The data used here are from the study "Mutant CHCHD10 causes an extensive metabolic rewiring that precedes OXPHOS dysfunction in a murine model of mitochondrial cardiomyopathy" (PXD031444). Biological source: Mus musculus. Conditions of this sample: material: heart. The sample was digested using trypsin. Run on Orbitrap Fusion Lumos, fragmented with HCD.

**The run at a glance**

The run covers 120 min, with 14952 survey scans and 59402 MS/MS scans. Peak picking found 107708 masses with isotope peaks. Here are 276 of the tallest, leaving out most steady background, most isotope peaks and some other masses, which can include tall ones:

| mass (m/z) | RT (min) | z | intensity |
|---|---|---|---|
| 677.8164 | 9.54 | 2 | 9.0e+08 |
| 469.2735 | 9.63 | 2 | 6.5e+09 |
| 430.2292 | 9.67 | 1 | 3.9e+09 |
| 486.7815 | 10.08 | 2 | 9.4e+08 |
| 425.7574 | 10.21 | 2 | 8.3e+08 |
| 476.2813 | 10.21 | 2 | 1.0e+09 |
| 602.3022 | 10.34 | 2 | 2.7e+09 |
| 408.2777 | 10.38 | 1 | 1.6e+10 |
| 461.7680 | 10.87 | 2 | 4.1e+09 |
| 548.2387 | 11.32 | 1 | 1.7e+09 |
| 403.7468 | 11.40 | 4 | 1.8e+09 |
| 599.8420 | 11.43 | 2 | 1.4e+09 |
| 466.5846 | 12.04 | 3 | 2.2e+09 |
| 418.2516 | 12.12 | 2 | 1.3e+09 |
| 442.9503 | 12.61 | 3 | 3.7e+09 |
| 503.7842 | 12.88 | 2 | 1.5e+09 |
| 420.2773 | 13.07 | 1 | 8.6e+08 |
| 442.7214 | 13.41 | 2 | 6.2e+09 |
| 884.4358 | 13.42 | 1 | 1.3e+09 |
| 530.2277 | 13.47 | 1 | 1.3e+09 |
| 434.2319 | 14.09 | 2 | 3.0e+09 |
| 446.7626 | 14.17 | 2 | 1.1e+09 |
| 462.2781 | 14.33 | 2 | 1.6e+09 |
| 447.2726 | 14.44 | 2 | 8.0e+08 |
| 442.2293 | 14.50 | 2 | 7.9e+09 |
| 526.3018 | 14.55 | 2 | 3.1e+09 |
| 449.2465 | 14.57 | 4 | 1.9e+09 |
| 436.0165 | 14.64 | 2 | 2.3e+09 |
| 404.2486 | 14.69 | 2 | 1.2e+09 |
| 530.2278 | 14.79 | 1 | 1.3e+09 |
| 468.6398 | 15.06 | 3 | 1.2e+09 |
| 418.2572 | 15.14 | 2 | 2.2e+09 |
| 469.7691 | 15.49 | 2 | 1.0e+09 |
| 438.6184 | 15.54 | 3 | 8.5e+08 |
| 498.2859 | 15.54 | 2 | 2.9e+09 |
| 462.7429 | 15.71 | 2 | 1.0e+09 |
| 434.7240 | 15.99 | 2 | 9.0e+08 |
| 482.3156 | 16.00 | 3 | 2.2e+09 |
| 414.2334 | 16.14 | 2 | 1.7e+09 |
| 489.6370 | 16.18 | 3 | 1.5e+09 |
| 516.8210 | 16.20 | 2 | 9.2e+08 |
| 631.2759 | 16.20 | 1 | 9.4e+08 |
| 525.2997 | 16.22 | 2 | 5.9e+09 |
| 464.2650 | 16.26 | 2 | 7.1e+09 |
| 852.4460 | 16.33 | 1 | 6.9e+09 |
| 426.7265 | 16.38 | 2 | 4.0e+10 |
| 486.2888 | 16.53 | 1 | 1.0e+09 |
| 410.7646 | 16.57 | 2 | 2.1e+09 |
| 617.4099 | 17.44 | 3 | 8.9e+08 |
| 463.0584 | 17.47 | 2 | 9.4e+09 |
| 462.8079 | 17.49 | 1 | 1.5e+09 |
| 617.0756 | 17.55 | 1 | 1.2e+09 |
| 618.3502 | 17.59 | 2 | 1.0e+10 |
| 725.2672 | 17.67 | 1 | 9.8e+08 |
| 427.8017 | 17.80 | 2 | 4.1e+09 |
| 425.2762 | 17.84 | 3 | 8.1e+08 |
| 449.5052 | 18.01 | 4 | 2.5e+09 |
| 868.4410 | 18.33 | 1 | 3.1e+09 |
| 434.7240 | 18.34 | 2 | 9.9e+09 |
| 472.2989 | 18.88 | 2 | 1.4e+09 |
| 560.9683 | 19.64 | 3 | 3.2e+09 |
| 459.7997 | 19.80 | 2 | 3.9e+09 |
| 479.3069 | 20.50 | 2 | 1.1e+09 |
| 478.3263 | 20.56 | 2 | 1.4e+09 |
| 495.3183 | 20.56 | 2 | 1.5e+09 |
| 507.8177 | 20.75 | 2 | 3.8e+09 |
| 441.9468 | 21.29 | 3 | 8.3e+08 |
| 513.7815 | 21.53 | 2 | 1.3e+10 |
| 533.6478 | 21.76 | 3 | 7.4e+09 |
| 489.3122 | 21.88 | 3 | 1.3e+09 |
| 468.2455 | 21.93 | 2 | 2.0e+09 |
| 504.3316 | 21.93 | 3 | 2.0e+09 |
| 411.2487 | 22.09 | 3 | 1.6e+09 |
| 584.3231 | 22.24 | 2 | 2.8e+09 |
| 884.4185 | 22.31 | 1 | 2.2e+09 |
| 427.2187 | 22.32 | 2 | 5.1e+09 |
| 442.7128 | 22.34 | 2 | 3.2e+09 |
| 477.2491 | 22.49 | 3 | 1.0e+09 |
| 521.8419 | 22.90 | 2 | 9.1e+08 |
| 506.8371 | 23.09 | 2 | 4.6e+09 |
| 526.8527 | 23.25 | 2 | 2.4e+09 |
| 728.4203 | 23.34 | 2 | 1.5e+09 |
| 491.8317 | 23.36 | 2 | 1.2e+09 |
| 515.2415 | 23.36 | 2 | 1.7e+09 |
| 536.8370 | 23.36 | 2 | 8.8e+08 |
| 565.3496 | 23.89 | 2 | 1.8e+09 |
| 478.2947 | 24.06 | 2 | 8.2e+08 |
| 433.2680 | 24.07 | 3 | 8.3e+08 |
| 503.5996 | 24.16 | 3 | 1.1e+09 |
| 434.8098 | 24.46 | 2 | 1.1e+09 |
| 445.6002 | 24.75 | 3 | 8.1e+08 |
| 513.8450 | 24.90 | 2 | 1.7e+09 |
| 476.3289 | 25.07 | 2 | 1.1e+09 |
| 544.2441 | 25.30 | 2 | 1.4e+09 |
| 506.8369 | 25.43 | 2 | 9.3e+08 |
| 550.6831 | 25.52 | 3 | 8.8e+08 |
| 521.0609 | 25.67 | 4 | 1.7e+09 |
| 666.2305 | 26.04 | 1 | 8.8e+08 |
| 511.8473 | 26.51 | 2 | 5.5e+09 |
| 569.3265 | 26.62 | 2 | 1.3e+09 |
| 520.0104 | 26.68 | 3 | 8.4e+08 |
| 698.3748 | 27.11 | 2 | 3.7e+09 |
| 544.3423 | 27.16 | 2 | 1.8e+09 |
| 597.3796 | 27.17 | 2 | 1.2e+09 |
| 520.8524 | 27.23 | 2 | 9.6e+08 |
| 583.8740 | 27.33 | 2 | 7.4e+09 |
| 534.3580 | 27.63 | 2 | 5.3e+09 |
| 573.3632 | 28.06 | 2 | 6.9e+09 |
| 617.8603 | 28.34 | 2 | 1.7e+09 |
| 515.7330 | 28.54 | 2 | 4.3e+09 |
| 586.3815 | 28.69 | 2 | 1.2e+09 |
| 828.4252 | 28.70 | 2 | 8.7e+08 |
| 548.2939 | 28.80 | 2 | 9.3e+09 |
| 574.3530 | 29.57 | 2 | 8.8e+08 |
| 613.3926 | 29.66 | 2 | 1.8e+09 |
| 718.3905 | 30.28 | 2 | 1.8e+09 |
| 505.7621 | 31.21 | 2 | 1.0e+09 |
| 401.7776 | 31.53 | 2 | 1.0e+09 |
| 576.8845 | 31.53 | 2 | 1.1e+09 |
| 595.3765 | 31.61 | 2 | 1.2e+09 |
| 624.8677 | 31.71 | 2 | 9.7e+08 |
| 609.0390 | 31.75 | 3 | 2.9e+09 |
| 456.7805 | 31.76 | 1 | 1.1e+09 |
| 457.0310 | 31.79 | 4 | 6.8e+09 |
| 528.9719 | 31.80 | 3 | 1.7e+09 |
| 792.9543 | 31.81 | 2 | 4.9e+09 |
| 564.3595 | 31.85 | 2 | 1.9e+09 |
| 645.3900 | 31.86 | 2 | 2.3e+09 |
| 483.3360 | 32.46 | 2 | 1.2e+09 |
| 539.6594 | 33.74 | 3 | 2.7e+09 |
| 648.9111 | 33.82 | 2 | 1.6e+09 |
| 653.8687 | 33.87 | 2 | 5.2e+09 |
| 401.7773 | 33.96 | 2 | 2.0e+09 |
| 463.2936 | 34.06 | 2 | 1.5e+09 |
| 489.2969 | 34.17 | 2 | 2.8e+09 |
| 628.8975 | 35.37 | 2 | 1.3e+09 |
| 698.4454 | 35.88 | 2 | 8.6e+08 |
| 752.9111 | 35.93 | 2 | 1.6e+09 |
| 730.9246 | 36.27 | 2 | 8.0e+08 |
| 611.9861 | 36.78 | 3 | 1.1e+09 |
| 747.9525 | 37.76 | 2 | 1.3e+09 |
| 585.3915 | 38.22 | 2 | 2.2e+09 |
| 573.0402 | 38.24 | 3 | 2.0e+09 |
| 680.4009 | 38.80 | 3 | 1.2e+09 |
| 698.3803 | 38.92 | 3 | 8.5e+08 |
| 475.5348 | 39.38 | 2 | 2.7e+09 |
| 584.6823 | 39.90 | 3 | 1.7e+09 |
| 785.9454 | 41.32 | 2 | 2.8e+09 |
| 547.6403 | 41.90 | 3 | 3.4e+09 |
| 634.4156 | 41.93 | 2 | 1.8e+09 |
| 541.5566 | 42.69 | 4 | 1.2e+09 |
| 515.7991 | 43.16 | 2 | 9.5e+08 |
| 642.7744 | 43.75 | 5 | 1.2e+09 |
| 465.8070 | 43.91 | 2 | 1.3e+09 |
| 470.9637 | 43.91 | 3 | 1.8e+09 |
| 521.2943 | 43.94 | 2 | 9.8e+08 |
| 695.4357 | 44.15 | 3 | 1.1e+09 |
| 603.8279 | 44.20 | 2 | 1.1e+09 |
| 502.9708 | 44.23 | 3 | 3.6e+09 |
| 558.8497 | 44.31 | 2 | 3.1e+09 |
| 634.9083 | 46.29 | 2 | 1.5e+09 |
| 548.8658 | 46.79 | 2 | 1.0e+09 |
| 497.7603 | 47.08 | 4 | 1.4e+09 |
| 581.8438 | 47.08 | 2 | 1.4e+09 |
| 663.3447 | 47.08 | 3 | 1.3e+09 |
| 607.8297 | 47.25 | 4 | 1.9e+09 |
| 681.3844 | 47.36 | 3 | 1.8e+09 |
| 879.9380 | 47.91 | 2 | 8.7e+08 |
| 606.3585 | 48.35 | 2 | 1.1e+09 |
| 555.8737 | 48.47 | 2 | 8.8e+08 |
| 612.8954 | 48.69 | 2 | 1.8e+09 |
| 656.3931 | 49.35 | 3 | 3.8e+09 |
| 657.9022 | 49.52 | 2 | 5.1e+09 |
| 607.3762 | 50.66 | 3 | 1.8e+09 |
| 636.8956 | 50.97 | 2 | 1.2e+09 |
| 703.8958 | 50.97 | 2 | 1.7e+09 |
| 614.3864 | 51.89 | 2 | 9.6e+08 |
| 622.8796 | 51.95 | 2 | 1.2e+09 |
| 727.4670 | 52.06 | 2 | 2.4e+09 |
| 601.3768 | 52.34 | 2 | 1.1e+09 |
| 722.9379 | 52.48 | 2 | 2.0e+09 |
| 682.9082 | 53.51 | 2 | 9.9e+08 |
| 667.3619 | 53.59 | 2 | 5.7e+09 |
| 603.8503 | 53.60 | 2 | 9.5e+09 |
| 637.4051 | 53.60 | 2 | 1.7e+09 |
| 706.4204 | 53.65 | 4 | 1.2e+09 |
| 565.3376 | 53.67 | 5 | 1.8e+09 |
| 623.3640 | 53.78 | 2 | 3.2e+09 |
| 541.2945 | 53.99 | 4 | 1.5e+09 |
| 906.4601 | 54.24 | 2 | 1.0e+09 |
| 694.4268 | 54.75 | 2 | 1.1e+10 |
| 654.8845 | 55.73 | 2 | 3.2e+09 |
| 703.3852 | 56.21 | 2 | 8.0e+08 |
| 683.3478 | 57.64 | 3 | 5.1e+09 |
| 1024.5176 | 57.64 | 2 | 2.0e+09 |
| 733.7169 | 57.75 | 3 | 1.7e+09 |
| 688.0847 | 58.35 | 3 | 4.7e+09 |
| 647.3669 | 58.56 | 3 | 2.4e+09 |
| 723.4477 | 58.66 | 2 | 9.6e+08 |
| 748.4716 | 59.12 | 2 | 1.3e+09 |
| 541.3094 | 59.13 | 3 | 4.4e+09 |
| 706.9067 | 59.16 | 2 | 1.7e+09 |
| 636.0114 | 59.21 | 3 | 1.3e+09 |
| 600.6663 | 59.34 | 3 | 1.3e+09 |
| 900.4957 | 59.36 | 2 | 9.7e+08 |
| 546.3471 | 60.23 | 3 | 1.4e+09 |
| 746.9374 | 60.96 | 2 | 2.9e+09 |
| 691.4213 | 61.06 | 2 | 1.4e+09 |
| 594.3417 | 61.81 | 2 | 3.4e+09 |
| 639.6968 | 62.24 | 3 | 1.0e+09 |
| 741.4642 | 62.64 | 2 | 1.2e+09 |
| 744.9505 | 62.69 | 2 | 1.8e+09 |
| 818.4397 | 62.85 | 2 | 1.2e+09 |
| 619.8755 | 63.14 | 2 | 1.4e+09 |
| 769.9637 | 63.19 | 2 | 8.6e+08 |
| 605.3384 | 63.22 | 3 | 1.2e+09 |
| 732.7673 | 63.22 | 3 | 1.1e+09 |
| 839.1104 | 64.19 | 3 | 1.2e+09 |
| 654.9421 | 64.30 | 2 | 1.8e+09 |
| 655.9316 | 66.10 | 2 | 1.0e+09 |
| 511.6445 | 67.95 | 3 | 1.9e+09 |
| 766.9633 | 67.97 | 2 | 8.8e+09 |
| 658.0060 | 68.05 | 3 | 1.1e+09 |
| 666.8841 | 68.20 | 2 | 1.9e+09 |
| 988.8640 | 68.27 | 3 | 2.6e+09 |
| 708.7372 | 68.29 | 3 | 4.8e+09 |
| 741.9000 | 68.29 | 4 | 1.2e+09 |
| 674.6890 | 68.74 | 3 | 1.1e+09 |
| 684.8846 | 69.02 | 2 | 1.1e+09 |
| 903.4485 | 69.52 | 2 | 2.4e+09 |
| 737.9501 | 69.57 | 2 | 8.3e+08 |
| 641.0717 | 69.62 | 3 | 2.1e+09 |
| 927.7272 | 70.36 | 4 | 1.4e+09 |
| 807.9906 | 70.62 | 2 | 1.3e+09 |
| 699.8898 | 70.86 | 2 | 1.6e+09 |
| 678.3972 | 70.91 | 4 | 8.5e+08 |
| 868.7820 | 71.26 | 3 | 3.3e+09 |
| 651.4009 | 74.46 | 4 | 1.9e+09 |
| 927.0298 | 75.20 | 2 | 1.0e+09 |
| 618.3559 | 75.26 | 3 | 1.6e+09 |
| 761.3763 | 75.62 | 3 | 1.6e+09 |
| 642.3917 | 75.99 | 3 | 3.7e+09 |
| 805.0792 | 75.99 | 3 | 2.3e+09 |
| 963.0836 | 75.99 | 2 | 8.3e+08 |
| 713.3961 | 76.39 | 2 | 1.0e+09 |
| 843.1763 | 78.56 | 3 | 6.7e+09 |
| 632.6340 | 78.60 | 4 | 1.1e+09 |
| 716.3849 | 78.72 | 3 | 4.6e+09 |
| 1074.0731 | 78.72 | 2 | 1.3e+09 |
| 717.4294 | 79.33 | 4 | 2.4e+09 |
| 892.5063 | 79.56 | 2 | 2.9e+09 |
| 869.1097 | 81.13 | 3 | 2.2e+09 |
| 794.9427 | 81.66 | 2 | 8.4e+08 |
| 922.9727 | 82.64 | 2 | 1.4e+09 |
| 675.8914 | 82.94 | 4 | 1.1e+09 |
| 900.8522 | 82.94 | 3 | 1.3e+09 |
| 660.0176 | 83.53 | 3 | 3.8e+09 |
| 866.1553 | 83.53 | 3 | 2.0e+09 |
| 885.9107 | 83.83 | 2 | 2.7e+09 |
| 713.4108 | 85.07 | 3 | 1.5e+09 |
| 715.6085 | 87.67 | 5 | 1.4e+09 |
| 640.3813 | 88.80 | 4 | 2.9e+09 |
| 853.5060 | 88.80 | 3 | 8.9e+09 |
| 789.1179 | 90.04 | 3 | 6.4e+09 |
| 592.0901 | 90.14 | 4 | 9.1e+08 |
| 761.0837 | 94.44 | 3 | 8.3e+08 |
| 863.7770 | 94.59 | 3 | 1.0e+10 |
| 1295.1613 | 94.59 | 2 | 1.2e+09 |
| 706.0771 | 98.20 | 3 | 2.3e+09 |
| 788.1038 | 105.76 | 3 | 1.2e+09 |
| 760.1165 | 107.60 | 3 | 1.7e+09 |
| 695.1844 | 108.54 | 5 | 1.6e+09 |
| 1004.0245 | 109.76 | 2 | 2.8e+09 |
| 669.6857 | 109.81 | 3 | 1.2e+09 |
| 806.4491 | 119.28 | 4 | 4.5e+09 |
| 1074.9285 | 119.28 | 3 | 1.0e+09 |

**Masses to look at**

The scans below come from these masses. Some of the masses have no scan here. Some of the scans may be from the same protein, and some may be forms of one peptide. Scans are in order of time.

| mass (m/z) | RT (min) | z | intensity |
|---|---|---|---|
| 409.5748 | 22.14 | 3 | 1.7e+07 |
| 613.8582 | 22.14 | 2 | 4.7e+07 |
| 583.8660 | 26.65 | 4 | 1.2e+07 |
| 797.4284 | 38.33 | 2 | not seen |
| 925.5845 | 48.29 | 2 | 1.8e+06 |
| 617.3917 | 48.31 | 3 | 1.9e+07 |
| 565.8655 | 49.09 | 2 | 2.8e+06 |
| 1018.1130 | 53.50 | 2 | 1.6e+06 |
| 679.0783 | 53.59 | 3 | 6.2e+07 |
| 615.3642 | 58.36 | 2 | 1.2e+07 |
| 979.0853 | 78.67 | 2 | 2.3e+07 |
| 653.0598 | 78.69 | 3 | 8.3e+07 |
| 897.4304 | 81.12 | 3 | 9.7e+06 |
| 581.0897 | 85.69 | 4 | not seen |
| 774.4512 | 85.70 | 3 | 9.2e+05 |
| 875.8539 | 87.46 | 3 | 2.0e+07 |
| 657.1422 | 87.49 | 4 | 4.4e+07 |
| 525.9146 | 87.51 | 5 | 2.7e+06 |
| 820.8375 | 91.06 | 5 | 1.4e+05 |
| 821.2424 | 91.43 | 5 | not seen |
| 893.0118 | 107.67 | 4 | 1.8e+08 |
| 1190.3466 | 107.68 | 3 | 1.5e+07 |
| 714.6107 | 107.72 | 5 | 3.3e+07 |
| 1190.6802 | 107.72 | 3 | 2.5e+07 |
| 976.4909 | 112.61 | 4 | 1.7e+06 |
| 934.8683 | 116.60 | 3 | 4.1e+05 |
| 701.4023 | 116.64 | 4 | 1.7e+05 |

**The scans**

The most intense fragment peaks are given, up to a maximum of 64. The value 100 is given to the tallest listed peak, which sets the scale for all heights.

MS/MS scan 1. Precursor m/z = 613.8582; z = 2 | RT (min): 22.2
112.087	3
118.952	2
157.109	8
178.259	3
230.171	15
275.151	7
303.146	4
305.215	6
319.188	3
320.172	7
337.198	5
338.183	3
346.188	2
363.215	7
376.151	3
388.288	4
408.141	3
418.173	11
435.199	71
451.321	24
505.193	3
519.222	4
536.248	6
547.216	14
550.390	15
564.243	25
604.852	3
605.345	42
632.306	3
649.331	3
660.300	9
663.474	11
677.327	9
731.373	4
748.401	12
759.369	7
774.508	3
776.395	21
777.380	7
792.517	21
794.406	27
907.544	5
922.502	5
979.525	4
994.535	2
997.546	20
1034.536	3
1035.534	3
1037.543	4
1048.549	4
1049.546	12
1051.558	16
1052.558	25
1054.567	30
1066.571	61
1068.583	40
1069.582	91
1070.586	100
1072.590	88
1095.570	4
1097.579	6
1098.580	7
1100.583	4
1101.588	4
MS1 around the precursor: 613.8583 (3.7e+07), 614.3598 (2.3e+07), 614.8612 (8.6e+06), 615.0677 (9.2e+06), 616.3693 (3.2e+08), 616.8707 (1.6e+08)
Peptide candidates: {"RYDEIVK(+304.21)": "firm, 99%"}
Fragment ions: 112.087 imm R-NH3; 303.146 b2-NH3; 305.215 intact tag; 320.172 b2; 408.141 int(YDE); 418.173 b3-NH3; 435.199 b3; 451.321 y1; 536.248 a4; 547.216 b4-NH3; 550.390 y2; 564.243 b4; 604.852 precursor-H2O++; 605.345 precursor-NH3++; 649.331 a5; 660.300 b5-NH3; 663.474 y3; 677.327 b5; 748.401 a6; 759.369 b6-NH3; 774.508 y4-H2O; 776.395 b6; 792.517 y4; 907.544 y5

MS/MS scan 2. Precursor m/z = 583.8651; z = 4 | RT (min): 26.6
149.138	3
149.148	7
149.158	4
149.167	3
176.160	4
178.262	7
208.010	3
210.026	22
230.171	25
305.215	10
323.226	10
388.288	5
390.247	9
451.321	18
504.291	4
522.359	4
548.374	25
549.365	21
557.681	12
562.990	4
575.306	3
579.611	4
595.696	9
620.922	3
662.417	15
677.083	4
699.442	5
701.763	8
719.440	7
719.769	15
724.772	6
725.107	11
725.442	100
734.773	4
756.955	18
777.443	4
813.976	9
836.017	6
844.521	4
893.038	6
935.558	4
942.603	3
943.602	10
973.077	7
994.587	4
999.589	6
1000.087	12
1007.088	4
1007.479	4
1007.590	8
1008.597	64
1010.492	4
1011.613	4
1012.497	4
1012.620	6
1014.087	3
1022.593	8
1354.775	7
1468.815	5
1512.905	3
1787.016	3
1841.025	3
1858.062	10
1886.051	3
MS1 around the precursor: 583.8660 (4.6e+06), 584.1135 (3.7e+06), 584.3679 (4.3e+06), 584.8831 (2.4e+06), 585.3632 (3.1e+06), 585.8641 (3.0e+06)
Peptide candidates: {"(+304.21)-SGK(+304.21)K(+304.21)LEDNPK(+304.21)": "firm, 99%"}
Fragment ions: 305.215 intact tag; 451.321 y1; 548.374 y2; 557.681 b7+++; 579.611 precursor-NH3++++; 595.696 b8+++; 662.417 y3; 777.443 y4; 836.017 b7++; 893.038 b8++

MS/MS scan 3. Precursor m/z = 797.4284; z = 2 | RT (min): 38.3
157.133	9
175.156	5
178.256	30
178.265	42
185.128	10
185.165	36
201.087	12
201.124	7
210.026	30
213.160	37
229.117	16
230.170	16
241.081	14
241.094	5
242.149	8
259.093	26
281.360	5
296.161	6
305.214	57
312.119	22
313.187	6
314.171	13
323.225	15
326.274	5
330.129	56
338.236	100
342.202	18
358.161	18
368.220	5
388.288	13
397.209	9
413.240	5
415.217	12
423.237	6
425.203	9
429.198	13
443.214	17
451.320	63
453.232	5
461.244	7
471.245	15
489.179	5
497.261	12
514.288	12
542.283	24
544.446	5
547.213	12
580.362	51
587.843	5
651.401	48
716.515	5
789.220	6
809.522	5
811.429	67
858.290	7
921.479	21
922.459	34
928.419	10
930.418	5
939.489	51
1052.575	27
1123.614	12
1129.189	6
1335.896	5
Peptide candidates: {"LVEEAIQC(+57.02)AEK(+304.21)": "firm, 99%"}
Fragment ions: 157.133 int(AI-CO); 185.128 int(AI); 185.165 a2; 201.087 int(EA); 201.124 int(VE-CO); 213.160 b2; 229.117 int(VE); 241.081 int(EE-H2O); 242.149 int(IQ); 259.093 int(EE); 296.161 int(EAI-H2O); 305.214 intact tag; 312.119 int(EEA-H2O); 313.187 int(AIQ); 314.171 int(EAI); 330.129 int(EEA); 342.202 b3; 358.161 int(VEE); 429.198 int(VEEA); 443.214 int(EEAI); 451.320 y1; 453.232 b4-H2O; 461.244 y5-H2O++; 471.245 b4; 489.179 int(QC(+57.02)AE); 514.288 a5; 542.283 b5; 580.362 y2; 651.401 y3; 811.429 y4; 921.479 y5-H2O; 922.459 y5-NH3; 939.489 y5; 1052.575 y6; 1123.614 y7

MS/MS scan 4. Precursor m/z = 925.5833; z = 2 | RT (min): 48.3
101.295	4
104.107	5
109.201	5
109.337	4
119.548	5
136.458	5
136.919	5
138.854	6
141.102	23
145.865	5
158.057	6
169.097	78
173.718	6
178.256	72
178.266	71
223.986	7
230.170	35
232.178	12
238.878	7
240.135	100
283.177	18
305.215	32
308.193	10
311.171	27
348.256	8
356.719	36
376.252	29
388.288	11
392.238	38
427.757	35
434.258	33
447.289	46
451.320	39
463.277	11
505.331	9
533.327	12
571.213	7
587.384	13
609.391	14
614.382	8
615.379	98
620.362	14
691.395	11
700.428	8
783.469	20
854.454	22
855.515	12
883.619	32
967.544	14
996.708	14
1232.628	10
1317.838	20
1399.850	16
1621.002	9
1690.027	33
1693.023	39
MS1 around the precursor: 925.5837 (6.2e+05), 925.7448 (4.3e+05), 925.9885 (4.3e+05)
Peptide candidates: {"(+304.21)-EVSAYIK(+304.21)K(+304.21)": "firm, 99%"}
Fragment ions: 305.215 intact tag; 434.258 b1; 451.320 y1; 505.331 a2; 533.327 b2; 620.362 b3; 691.395 b4; 700.428 b7++; 854.454 b5; 883.619 y2; 967.544 b6; 996.708 y3; 1317.838 y6; 1399.850 b7

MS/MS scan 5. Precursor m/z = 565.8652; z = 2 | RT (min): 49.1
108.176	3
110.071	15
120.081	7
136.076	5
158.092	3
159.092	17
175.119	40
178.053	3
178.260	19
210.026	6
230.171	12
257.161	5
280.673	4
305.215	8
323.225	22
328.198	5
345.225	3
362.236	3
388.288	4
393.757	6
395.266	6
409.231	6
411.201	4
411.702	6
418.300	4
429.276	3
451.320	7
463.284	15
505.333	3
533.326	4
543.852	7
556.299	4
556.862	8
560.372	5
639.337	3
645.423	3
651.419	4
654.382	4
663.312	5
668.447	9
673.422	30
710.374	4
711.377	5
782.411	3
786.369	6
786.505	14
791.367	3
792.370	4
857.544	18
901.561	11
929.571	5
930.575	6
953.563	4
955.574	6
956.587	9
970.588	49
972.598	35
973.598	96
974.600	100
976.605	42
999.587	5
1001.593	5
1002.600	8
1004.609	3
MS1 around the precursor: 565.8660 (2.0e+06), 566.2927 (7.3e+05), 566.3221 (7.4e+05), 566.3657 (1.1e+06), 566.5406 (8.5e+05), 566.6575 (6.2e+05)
Peptide candidates: {"(+304.21)-GTPLLAVR": "firm, 99%"}
Fragment ions: 158.092 y1-NH3; 175.119 y1; 257.161 y2-NH3; 305.215 intact tag; 328.198 y3-NH3; 345.225 y3; 362.236 b1; 395.266 int(PLLA); 463.284 b2; 556.862 precursor-H2O++; 645.423 a4; 651.419 y6-NH3; 668.447 y6; 673.422 b4; 786.505 b5; 857.544 b6

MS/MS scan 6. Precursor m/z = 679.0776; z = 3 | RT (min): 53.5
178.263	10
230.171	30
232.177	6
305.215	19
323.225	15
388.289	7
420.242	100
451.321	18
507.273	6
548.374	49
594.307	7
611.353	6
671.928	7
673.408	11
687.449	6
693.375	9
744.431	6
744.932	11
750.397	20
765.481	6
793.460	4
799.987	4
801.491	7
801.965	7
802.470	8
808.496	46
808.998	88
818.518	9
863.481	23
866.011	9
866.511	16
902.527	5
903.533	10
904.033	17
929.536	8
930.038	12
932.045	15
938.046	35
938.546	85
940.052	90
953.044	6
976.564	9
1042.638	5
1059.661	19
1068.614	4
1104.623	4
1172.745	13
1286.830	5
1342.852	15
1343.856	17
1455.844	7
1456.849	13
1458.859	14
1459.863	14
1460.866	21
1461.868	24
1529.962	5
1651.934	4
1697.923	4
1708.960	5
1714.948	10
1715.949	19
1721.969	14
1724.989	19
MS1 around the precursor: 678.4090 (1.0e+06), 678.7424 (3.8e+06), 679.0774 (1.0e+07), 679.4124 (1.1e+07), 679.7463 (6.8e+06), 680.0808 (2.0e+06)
Peptide candidates: {"(+304.21)-N(+0.98)SSVGLIQLNRPK(+304.21)": "firm, 99%"}
Fragment ions: 305.215 intact tag; 420.242 b1; 451.321 y1; 507.273 b2; 548.374 y2; 594.307 b3; 671.928 y9++; 673.408 precursor-NH3+++; 687.449 y3-NH3; 693.375 b4; 744.431 b11++; 750.397 b5; 799.987 y12-NH3++; 801.491 y4-NH3; 808.496 y12++; 808.998 y12++ iso1; 818.518 y4; 863.481 b6; 976.564 b7; 1042.638 y6-NH3; 1059.661 y6; 1104.623 b8; 1172.745 y7; 1342.852 y9; 1343.856 y9 iso1

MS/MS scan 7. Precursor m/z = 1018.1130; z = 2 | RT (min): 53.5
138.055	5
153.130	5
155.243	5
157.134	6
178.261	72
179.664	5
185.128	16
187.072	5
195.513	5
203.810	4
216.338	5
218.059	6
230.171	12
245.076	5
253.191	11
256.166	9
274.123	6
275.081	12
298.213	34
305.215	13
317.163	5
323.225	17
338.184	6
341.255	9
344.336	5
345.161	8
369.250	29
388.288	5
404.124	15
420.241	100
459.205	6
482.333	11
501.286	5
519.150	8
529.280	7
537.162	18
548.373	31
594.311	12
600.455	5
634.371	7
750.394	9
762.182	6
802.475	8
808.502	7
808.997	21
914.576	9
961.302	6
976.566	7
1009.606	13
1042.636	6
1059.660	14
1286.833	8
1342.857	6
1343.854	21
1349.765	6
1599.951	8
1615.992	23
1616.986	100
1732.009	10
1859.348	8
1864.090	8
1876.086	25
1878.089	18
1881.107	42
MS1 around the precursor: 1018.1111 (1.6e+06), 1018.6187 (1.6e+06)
The same neutral mass as scan 6, at another charge and at about the same time. Shared peaks include that scan's b1, b3, b5, b7, y2, y6, y9 and y12++.
Peptide candidates: {"(+304.21)-N(+0.98)SSVGLIQLNRPK(+304.21)": "firm, 99%"}
Fragment ions: 305.215 intact tag; 420.241 b1; 548.373 y2; 594.311 b3; 750.394 b5; 808.502 y12++; 914.576 y5-NH3; 976.566 b7; 1009.606 precursor-NH3++; 1042.636 y6-NH3; 1059.660 y6; 1342.857 y9; 1615.992 y12

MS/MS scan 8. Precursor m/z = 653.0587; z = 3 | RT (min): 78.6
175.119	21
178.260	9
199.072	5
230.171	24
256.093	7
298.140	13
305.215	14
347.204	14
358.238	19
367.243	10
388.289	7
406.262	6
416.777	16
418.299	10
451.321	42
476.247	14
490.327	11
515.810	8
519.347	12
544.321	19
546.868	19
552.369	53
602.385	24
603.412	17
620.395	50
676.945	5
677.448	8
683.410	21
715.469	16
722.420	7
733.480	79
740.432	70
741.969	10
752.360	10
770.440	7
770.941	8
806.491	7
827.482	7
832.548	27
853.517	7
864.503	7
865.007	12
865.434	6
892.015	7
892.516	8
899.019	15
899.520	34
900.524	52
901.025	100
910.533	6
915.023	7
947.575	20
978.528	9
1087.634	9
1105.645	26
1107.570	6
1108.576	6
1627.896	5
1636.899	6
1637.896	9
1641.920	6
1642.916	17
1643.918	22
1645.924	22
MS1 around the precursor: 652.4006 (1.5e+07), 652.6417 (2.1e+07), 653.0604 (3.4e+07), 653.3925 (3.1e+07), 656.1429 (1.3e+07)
Peptide candidates: {"(+304.21)-LK(+304.21)ELIFEETAR": "good, 90%"}
Fragment ions: 175.119 y1; 305.215 intact tag; 347.204 y3; 418.299 b1; 476.247 y4; 490.327 b3++; 546.868 b4++; 603.412 b5++; 676.945 b6++; 677.448 b6++ iso1; 752.360 y6; 770.440 y10++; 770.941 y10++ iso1; 978.528 y8; 1107.570 y9; 1108.576 y9 iso1
Apparently also in the isolation window: (+304.21)-TLTIVDTGIGMTK(+304.21) (3+), giving 451.321 y1; 519.347 b2; 552.369 y2; 620.395 b3; 683.410 y3; 733.480 b4; 740.432 y4; 832.548 b5; 853.517 y5; 910.533 y6; 947.575 b6; 1105.645 b8

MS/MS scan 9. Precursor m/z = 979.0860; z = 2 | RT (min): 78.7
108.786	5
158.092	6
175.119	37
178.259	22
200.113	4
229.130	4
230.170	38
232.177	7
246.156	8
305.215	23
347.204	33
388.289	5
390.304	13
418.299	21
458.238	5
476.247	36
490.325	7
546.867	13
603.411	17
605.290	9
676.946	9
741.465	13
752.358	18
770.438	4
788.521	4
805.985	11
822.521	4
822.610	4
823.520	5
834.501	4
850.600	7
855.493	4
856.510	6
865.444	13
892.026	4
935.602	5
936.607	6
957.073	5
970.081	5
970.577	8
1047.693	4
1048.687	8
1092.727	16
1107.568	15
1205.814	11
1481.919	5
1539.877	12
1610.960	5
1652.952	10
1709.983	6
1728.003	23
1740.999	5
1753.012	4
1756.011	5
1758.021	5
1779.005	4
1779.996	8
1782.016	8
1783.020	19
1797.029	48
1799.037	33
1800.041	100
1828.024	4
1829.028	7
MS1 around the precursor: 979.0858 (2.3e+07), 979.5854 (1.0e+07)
The same neutral mass as scan 8, in a different charge state and at about the same time. Recurring here: scan 8's b5++, b6++, y1, y3, y4, y6, y9 and y10++.
Peptide candidates: {"(+304.21)-LK(+304.21)ELIFEETAR": "firm, 99%"}
Fragment ions: 158.092 y1-NH3; 175.119 y1; 229.130 y2-NH3; 246.156 y2; 305.215 intact tag; 347.204 y3; 390.304 a1; 418.299 b1; 458.238 y4-H2O; 476.247 y4; 603.411 b5++; 605.290 y5; 676.946 b6++; 741.465 b7++; 752.358 y6; 770.438 y10++; 788.521 int(K(+304.21)ELI); 805.985 b8++; 822.610 a2; 850.600 b2; 856.510 b9++; 865.444 y7; 892.026 b10++; 970.081 precursor-H2O++; 970.577 precursor-NH3++; 1092.727 b4; 1107.568 y9; 1205.814 b5; 1481.919 b7; 1539.877 y10; 1610.960 b8

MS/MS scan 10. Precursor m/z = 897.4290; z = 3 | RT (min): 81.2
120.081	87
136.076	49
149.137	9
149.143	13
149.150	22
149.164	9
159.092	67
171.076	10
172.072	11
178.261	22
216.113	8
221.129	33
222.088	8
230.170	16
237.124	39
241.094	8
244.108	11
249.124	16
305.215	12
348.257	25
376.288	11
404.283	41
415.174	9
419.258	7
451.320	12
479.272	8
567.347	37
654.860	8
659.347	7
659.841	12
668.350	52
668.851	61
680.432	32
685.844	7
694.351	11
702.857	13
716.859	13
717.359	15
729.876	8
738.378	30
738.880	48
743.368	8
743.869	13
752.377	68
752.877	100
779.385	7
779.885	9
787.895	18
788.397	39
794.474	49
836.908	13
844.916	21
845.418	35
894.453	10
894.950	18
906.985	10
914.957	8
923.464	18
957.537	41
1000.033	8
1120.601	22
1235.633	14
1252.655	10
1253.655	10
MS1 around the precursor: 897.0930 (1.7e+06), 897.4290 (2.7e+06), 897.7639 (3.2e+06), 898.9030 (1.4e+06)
Peptide candidates: {"(+304.21)-VYINYYDM(+15.99)NAANVGWNGSTFA": "good, 90%"}
Fragment ions: 120.081 imm F; 136.076 imm Y; 159.092 imm W; 237.124 y2; 305.215 intact tag; 376.288 a1; 404.283 b1; 415.174 int(GWNG); 567.347 b2; 680.432 b3; 794.474 b4; 957.537 b5; 1120.601 b6; 1235.633 b7

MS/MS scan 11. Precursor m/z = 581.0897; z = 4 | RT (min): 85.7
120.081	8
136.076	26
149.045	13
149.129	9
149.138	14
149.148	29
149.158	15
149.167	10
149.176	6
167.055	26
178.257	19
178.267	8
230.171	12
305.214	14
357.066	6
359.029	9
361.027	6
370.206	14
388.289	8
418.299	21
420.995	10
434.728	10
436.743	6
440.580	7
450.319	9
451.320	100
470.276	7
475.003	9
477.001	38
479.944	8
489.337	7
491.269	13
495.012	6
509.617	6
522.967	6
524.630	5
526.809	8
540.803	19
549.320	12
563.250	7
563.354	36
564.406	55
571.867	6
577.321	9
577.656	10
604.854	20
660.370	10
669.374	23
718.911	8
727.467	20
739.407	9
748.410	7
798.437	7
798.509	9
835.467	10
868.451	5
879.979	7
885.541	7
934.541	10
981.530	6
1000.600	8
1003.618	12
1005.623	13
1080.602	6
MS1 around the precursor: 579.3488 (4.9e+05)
Peptide candidates: {"RYDEIVK(+304.21)EVSAYIK(+304.21)": "firm, 99%"}
Fragment ions: 136.076 imm Y; 305.214 intact tag; 451.320 y1; 564.406 y2; 604.854 b7++; 660.370 b8-H2O++; 669.374 b8++; 718.911 b9++; 727.467 y3; 798.509 y4; 885.541 y5

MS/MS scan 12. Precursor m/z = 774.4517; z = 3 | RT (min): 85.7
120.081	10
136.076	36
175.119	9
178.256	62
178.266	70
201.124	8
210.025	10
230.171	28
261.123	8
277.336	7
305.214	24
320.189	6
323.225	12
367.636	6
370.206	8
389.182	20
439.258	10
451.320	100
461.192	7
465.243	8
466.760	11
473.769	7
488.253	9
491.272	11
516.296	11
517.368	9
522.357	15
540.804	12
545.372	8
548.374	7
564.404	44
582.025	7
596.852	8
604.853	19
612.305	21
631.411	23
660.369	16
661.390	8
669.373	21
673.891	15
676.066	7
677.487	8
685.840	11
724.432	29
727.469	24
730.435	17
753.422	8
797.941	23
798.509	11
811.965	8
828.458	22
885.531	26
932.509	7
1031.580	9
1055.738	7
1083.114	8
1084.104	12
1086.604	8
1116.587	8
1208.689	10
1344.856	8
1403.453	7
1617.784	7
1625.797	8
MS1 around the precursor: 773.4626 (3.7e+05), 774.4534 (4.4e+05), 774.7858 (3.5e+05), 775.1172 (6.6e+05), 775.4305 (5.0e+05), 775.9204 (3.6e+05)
The same neutral mass as scan 11, in a different charge state and at about the same time. Recurring here: that scan's b7++, b8++, y1, y2, y3, y4 and y5.
Peptide candidates: {"RYDEIVK(+304.21)EVSAYIK(+304.21)": "firm, 99%"}
Fragment ions: 136.076 imm Y; 305.214 intact tag; 451.320 y1; 564.404 y2; 604.853 b7++; 660.369 b8-H2O++; 669.373 b8++; 727.469 y3; 753.422 b10-H2O++; 797.941 b11++; 798.509 y4; 885.531 y5; 1083.114 y13++; 1208.689 b7

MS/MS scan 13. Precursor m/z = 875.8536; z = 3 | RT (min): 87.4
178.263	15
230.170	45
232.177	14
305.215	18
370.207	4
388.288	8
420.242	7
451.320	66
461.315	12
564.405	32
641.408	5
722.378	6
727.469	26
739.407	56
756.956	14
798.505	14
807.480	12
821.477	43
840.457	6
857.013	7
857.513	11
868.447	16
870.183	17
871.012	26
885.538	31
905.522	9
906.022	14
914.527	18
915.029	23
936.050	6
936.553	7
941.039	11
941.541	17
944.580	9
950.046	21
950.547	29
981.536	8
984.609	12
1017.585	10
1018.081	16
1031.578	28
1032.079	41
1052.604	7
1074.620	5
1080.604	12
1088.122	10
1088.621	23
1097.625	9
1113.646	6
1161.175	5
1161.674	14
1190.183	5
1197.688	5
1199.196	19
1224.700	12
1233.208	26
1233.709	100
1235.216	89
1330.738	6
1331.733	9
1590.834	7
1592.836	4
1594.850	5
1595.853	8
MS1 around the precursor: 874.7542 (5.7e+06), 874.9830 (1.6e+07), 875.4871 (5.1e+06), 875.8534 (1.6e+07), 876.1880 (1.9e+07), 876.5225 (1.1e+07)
Relative to scan 12, the neutral mass is about 304.21 Da heavier. The peaks in common include that scan's y1, y2, y3, y4 and y5. Moved by the same mass, divided by the ion's charge: that scan's b7++ to 756.956, b8++ to 821.477, b11++ to 950.046.
Peptide candidates: {"(+304.21)-RYDEIVK(+304.21)EVSAYIK(+304.21)": "firm, 99%"}
Fragment ions: 305.215 intact tag; 370.207 b3++; 451.320 y1; 461.315 b1; 564.405 y2; 722.378 b3-NH3; 727.469 y3; 739.407 b3; 756.956 b7++; 798.505 y4; 821.477 b8++; 840.457 a4; 868.447 b4; 870.183 precursor-NH3+++; 871.012 b9++; 885.538 y5; 905.522 b10-H2O++; 906.022 b10-NH3++; 914.527 b10++; 915.029 b10++ iso1; 941.039 b11-H2O++; 941.541 b11-NH3++; 950.046 b11++; 950.547 b11++ iso1; 981.536 b5; 984.609 y6; 1031.578 b12++; 1032.079 b12++ iso1; 1052.604 a6; 1080.604 b6; 1088.122 b13++; 1088.621 b13++ iso1; 1113.646 y7

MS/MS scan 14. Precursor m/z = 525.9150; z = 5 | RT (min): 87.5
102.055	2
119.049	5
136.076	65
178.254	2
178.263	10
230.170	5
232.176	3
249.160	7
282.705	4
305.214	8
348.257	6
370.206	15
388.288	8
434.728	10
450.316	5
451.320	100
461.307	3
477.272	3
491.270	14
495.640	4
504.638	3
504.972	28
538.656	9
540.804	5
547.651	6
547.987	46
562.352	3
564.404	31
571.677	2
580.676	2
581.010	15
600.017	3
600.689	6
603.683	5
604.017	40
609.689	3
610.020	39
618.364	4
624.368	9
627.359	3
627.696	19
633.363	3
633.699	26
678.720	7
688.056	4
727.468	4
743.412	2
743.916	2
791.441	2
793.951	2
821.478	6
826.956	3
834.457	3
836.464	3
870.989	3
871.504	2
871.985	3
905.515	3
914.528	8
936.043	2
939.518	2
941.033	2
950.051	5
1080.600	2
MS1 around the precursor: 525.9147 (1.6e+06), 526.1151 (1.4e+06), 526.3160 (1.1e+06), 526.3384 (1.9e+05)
Same neutral mass as scan 13, in a different charge state and at about the same time. Recurring here: scan 13's b3++, b6, b8++, b10++, b11++, y1, y2 and y3.
Peptide candidates: {"(+304.21)-RYDEIVK(+304.21)EVSAYIK(+304.21)": "firm, 99%"}
Fragment ions: 102.055 imm E; 136.076 imm Y; 282.705 y2++; 305.214 intact tag; 370.206 b3++; 434.728 b4++; 451.320 y1; 491.270 b5++; 504.972 b7+++; 540.804 b6++; 547.987 b8+++; 562.352 int(K(+304.21)E); 564.404 y2; 581.010 b9+++; 610.020 b10+++; 633.699 b11+++; 688.056 b12+++; 727.468 y3; 821.478 b8++; 905.515 b10-H2O++; 914.528 b10++; 941.033 b11-H2O++; 950.051 b11++; 1080.600 b6

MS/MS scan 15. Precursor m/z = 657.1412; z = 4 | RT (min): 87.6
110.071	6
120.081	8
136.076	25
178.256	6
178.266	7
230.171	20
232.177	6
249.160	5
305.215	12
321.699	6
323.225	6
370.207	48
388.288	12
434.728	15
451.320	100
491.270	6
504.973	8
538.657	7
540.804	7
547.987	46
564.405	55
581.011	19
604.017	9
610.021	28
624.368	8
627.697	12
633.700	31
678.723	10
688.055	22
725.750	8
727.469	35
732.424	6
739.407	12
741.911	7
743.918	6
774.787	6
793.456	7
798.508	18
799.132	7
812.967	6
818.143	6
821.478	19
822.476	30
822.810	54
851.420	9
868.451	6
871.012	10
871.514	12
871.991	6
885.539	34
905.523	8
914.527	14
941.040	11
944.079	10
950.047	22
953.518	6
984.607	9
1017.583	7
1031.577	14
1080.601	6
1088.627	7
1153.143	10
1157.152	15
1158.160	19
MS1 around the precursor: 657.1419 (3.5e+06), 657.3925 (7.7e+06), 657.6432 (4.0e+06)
The same neutral mass as scan 14, at another charge and at about the same time. Recurring here: that scan's b10++, b10+++, b11++, b11+++, b12+++, y1, y2 and y3.
Peptide candidates: {"(+304.21)-RYDEIVK(+304.21)EVSAYIK(+304.21)": "firm, 99%"}
Fragment ions: 136.076 imm Y; 305.215 intact tag; 370.207 b3++; 434.728 b4++; 451.320 y1; 491.270 b5++; 504.973 b7+++; 540.804 b6++; 547.987 b8+++; 564.405 y2; 581.011 b9+++; 610.021 b10+++; 633.700 b11+++; 688.055 b12+++; 725.750 b13+++; 727.469 y3; 739.407 b3; 798.508 y4; 812.967 b8-NH3++; 821.478 b8++; 851.420 b4-NH3; 868.451 b4; 871.012 b9++; 871.514 b9++ iso1; 885.539 y5; 905.523 b10-H2O++; 914.527 b10++; 941.040 b11-H2O++; 944.079 y11++; 950.047 b11++; 984.607 y6; 1031.577 b12++; 1080.601 b6

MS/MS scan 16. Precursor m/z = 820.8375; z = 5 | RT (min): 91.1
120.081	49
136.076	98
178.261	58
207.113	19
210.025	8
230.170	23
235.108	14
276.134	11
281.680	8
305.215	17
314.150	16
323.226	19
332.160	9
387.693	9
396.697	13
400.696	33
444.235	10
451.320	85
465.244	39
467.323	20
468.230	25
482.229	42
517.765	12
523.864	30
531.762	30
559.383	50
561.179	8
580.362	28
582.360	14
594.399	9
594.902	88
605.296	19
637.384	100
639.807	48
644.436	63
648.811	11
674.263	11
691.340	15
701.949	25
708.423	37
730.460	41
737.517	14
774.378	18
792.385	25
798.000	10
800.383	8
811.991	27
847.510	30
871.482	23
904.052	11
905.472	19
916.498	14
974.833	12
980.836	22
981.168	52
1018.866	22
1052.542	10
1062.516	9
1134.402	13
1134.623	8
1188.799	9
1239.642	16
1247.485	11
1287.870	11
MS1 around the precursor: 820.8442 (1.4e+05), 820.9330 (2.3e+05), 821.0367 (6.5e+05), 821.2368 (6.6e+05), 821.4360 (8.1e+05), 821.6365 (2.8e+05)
Peptide candidates: {"(+304.21)-K(+304.21)PVIAAVNGYALGGGC(+57.02)ELAMM(+15.99)C(+57.02)DIIYAGEK(+304.21)": "tentative, 50%", "(+304.21)-K(+304.21)PVIAAVNGYALGGGC(+57.02)ELAM(+15.99)MC(+57.02)DIIYAGEK(+304.21)": "tentative, 40%"}
The fragments leave the site open.
Fragment ions (best match): 136.076 imm Y; 207.113 int(YA-CO); 235.108 int(YA); 281.680 y2-H2O++; 305.215 intact tag; 451.320 y1; 467.323 b3++; 523.864 b4++; 559.383 b5++; 580.362 y2; 594.902 b6++; 637.384 y3; 644.436 b7++; 708.423 y4; 737.517 b1; 871.482 y5; 1188.799 b6; 1287.870 b7

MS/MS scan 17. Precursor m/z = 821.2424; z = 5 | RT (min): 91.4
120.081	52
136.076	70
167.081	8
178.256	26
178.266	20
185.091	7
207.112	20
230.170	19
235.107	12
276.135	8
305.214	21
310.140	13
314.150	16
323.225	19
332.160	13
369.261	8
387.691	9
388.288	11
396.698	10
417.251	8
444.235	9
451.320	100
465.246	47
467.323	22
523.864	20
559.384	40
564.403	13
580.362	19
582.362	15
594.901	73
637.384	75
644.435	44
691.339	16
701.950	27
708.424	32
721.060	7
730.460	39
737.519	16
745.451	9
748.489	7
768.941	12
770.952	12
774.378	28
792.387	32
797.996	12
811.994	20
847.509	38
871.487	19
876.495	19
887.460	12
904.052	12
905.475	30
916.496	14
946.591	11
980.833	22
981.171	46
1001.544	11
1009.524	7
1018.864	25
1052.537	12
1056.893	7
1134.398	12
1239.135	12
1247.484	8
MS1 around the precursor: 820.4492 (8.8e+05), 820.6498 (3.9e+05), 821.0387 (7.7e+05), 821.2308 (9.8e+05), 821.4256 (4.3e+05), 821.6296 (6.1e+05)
Peptide candidates: {"(+304.21)-K(+304.21)PVIAAVN(+0.98)GYALGGGC(+57.02)ELAM(+15.99)MC(+57.02)DIIYAGEK(+304.21) picked at isotope +1": "good, 90%"}
Fragment ions: 136.076 imm Y; 207.112 int(YA-CO); 235.107 int(YA); 305.214 intact tag; 369.261 b1++; 451.320 y1; 467.323 b3++; 523.864 b4++; 559.384 b5++; 580.362 y2; 594.901 b6++; 637.384 y3; 644.435 b7++; 701.950 b8++; 708.424 y4; 730.460 b9++; 737.519 b1; 811.994 b10++; 847.509 b11++; 871.487 y5; 904.052 b12++

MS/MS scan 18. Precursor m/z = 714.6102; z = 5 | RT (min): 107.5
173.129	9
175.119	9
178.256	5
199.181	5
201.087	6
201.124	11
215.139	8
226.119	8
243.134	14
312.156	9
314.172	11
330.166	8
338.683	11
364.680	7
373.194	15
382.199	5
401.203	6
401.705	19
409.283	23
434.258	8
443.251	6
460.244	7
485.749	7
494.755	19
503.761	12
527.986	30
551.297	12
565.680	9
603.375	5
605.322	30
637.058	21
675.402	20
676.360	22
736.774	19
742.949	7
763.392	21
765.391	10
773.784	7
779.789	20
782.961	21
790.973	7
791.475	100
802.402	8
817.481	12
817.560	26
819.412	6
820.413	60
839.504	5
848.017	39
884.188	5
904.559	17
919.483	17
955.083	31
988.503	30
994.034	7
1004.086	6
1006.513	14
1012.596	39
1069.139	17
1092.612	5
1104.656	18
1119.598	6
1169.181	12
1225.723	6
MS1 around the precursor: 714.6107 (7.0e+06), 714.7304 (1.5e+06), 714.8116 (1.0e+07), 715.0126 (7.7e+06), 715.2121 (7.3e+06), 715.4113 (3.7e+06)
Peptide candidates: {"(+304.21)-EGNASGVSLLEALDTILPPTRPTDK(+304.21)PLR": "firm, 99%"}
Fragment ions: 173.129 int(SL-CO); 175.119 y1; 201.087 int(EA); 201.124 int(SL); 215.139 int(TI); 243.134 int(LE); 312.156 int(LDT-H2O); 314.172 int(LEA); 330.166 int(LDT); 401.203 int(ALDT); 409.283 y4++; 434.258 b1; 443.251 int(SLLE); 527.986 y11+++; 565.680 y12+++; 603.375 y13+++; 605.322 b3; 637.058 y14+++; 675.402 y15+++; 676.360 b4; 736.774 y17+++; 742.949 y10++; 763.392 b5; 779.789 y18+++; 782.961 y11-NH3++; 791.475 y11++; 802.402 b6-H2O; 817.481 y19+++; 817.560 y4; 820.413 b6; 839.504 y12-NH3++; 848.017 y12++; 884.188 y21+++; 904.559 y13++; 919.483 b7; 955.083 y14++; 988.503 b8-H2O; 1004.086 y15-NH3++; 1006.513 b8; 1012.596 y15++; 1069.139 y16++; 1104.656 y17++; 1119.598 b9; 1169.181 y18++; 1225.723 y19++

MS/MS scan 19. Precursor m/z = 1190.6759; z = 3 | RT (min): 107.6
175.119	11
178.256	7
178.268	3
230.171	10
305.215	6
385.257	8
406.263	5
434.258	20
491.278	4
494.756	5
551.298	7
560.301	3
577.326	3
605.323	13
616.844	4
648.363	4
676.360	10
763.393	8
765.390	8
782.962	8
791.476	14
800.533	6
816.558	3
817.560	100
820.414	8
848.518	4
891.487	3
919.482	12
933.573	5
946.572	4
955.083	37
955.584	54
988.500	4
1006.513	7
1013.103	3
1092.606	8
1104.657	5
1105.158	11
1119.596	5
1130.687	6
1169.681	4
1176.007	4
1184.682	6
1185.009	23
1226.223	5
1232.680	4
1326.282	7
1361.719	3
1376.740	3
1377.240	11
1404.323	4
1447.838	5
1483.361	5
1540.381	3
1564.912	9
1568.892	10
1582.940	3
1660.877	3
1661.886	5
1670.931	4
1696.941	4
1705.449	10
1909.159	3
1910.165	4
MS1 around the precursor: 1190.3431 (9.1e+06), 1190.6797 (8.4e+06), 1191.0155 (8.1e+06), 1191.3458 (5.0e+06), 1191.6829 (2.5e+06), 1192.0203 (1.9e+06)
Peptide candidates: unassigned

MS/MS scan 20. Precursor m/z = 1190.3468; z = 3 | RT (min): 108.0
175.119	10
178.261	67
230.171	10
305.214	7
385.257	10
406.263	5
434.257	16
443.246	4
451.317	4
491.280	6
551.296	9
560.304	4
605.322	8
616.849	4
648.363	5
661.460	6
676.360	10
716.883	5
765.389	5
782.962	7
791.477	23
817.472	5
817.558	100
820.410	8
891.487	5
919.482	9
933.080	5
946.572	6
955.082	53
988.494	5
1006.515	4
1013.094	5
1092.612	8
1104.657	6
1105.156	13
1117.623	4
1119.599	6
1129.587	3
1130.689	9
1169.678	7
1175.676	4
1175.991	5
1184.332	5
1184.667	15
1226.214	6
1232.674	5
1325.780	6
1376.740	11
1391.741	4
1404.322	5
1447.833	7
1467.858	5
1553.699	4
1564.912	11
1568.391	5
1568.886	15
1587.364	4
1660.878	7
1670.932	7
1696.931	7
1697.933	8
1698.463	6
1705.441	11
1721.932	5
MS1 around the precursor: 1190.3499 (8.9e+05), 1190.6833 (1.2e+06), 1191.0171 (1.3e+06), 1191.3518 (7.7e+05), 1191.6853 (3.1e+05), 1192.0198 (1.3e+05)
Same neutral mass as scan 18, in a different charge state and at about the same time. Shared peaks include scan 18's b7, b8, b9, y1, y4, y11++, y14++ and y17++.
Peptide candidates: {"(+304.21)-EGNASGVSLLEALDTILPPTRPTDK(+304.21)PLR": "firm, 99%"}
Fragment ions: 175.119 y1; 305.214 intact tag; 385.257 y3; 406.263 a1; 434.257 b1; 491.280 b2; 605.322 b3; 648.363 a4; 676.360 b4; 782.962 y11-NH3++; 791.477 y11++; 817.558 y4; 820.410 b6; 891.487 a7; 919.482 b7; 946.572 y14-NH3++; 955.082 y14++; 1006.515 b8; 1104.657 y17++; 1105.156 y17++ iso1; 1119.599 b9; 1130.689 y7; 1184.667 precursor-NH3+++; 1232.674 b10; 1325.780 y21++; 1376.740 b24++; 1467.858 y10-NH3; 1564.912 y11-NH3; 1568.391 y27++; 1568.886 y27++ iso1; 1660.878 b14

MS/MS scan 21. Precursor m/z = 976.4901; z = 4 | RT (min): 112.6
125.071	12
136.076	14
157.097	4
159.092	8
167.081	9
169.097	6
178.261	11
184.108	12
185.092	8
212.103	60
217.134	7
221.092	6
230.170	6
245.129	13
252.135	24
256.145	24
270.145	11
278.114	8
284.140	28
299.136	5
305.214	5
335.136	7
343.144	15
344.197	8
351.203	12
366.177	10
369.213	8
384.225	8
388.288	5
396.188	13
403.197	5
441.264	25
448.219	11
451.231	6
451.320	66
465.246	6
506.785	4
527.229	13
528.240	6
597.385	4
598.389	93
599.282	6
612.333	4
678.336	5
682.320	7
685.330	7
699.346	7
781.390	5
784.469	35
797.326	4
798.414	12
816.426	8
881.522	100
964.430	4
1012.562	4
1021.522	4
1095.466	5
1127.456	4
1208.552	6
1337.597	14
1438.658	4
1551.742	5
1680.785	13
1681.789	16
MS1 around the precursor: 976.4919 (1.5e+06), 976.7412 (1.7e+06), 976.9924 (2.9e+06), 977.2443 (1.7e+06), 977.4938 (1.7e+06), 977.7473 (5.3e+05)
Peptide candidates: {"IGYNPATVPFVPISGWHGDNMLEPSPNMPWFK(+304.21)": "good, 90%"}
Fragment ions: 136.076 imm Y; 157.097 int(PS-CO); 159.092 imm W; 167.081 int(PS-H2O); 169.097 int(PA); 184.108 int(NP-CO); 185.092 int(PS); 212.103 int(NP); 217.134 int(PF-CO); 221.092 int(GY); 245.129 int(PF); 252.135 int(PAT-H2O); 256.145 int(PW-CO); 270.145 int(PAT); 278.114 int(YN); 284.140 int(PW); 299.136 int(SPN); 305.214 intact tag; 335.136 int(GYN); 343.144 int(PNM); 344.197 int(VPF); 369.213 int(PATV); 384.225 y3-NH3++; 396.188 int(PSPN); 441.264 y4++; 448.219 b4; 451.320 y1; 506.785 y5++; 527.229 int(PSPNM); 598.389 y2; 599.282 b6-NH3; 612.333 y7++; 678.336 int(PISGWH); 699.346 b7-H2O; 784.469 y3; 798.414 b8-H2O; 816.426 b8; 881.522 y4; 1012.562 y5; 1551.742 b29-NH3++

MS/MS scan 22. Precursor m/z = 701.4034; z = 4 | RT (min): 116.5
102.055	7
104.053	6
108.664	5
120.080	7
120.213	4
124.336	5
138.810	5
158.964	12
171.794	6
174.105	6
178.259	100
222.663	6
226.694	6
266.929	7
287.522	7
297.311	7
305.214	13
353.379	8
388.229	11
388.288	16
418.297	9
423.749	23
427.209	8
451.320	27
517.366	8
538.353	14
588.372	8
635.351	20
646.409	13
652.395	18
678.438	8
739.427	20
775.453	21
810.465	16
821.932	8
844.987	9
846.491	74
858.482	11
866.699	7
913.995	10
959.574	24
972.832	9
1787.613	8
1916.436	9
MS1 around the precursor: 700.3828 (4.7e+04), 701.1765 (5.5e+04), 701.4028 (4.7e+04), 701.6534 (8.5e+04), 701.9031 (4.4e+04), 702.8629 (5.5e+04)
Peptide candidates: {"(+304.21)-LVEEAIQC(+57.02)AEK(+304.21)IASNSK(+304.21)": "firm, 99%"}
Fragment ions: 102.055 imm E; 305.214 intact tag; 418.297 b1; 451.320 y1; 517.366 b2; 538.353 y2; 646.409 b3; 652.395 y3; 739.427 y4; 775.453 b4; 810.465 y5; 846.491 b5; 858.482 y10++; 913.995 y11-NH3++; 959.574 b6

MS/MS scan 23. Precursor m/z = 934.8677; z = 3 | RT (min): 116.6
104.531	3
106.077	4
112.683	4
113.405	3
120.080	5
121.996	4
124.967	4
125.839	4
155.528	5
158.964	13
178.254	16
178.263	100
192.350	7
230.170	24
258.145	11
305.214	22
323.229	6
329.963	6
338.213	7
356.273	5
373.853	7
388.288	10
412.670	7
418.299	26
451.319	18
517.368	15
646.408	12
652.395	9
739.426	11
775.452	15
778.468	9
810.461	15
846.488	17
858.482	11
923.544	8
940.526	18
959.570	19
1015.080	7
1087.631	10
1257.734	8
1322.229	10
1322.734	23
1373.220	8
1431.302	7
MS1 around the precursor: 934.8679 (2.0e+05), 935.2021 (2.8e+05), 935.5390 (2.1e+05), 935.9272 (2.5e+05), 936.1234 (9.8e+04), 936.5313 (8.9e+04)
The same neutral mass as scan 22, at another charge and at about the same time. The peaks in common include scan 22's b4, b5, b6, y1, y3, y4, y5 and y10++.
Peptide candidates: {"(+304.21)-LVEEAIQC(+57.02)AEK(+304.21)IASNSK(+304.21)": "firm, 99%"}
Fragment ions: 305.214 intact tag; 418.299 b1; 451.319 y1; 517.368 b2; 646.408 b3; 652.395 y3; 739.426 y4; 775.452 b4; 778.468 y9++; 810.461 y5; 846.488 b5; 858.482 y10++; 923.544 y6; 940.526 b11++; 959.570 b6; 1087.631 b7

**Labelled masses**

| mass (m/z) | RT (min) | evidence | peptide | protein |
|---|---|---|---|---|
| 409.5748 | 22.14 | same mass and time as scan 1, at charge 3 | RYDEIVK(+304.21) | Eef1a2 |
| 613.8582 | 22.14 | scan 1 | RYDEIVK(+304.21) | Eef1a2 |
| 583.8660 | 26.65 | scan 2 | (+304.21)-SGK(+304.21)K(+304.21)LEDNPK(+304.21) | Eef1a2 |
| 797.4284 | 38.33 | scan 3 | LVEEAIQC(+57.02)AEK(+304.21) | Echs1 |
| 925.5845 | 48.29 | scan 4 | (+304.21)-EVSAYIK(+304.21)K(+304.21) | Eef1a2 |
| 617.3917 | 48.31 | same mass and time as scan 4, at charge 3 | (+304.21)-EVSAYIK(+304.21)K(+304.21) | Eef1a2 |
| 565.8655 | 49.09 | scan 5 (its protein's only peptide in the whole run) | (+304.21)-GTPLLAVR | Irgq (rests on one peptide) |
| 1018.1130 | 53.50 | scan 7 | (+304.21)-N(+0.98)SSVGLIQLNRPK(+304.21) | Echs1 |
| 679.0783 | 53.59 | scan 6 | (+304.21)-N(+0.98)SSVGLIQLNRPK(+304.21) | Echs1 |
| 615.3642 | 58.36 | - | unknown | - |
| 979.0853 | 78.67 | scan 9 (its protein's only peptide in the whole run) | (+304.21)-LK(+304.21)ELIFEETAR | Mapk1 (rests on one peptide) |
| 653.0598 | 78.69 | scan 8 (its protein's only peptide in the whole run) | (+304.21)-LK(+304.21)ELIFEETAR | Mapk1 (rests on one peptide) |
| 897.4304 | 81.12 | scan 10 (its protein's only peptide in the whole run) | (+304.21)-VYINYYDM(+15.99)NAANVGWNGSTFA | Mif (rests on one peptide) |
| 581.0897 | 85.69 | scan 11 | RYDEIVK(+304.21)EVSAYIK(+304.21) | Eef1a2 |
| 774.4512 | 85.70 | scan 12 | RYDEIVK(+304.21)EVSAYIK(+304.21) | Eef1a2 |
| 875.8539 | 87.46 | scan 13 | (+304.21)-RYDEIVK(+304.21)EVSAYIK(+304.21) | Eef1a2 |
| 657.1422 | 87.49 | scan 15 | (+304.21)-RYDEIVK(+304.21)EVSAYIK(+304.21) | Eef1a2 |
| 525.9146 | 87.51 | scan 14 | (+304.21)-RYDEIVK(+304.21)EVSAYIK(+304.21) | Eef1a2 |
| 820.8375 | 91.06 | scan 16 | (+304.21)-K(+304.21)PVIAAVNGYALGGGC(+57.02)ELAMM(+15.99)C(+57.02)DIIYAGEK(+304.21) (site uncertain) | Echs1 |
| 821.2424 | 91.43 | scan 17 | (+304.21)-K(+304.21)PVIAAVN(+0.98)GYALGGGC(+57.02)ELAM(+15.99)MC(+57.02)DIIYAGEK(+304.21) picked at isotope +1 | Echs1 |
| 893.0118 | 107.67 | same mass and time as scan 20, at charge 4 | (+304.21)-EGNASGVSLLEALDTILPPTRPTDK(+304.21)PLR | Eef1a2 |
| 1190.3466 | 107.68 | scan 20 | (+304.21)-EGNASGVSLLEALDTILPPTRPTDK(+304.21)PLR | Eef1a2 |
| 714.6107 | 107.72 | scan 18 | (+304.21)-EGNASGVSLLEALDTILPPTRPTDK(+304.21)PLR | Eef1a2 |
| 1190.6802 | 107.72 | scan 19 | unknown | - |
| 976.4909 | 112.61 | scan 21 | IGYNPATVPFVPISGWHGDNMLEPSPNMPWFK(+304.21) | Eef1a2 |
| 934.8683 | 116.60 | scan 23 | (+304.21)-LVEEAIQC(+57.02)AEK(+304.21)IASNSK(+304.21) | Echs1 |
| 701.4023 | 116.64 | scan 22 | (+304.21)-LVEEAIQC(+57.02)AEK(+304.21)IASNSK(+304.21) | Echs1 |

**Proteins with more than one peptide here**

- Scans 1, 2, 4, 11, 12, 13, 14, 15, 18, 20 and 21: 6 peptides of Elongation factor 1-alpha 2 (Eef1a2, P62631). These scans cover residues 166-212, 220-247 and 383-392 of its 463 residues.
- Scans 3, 6, 7, 16, 17, 22 and 23: 4 peptides of Enoyl-CoA hydratase, mitochondrial (Echs1, Q8BH95). These scans cover residues 44-56, 128-157 and 218-234 of its 290 residues.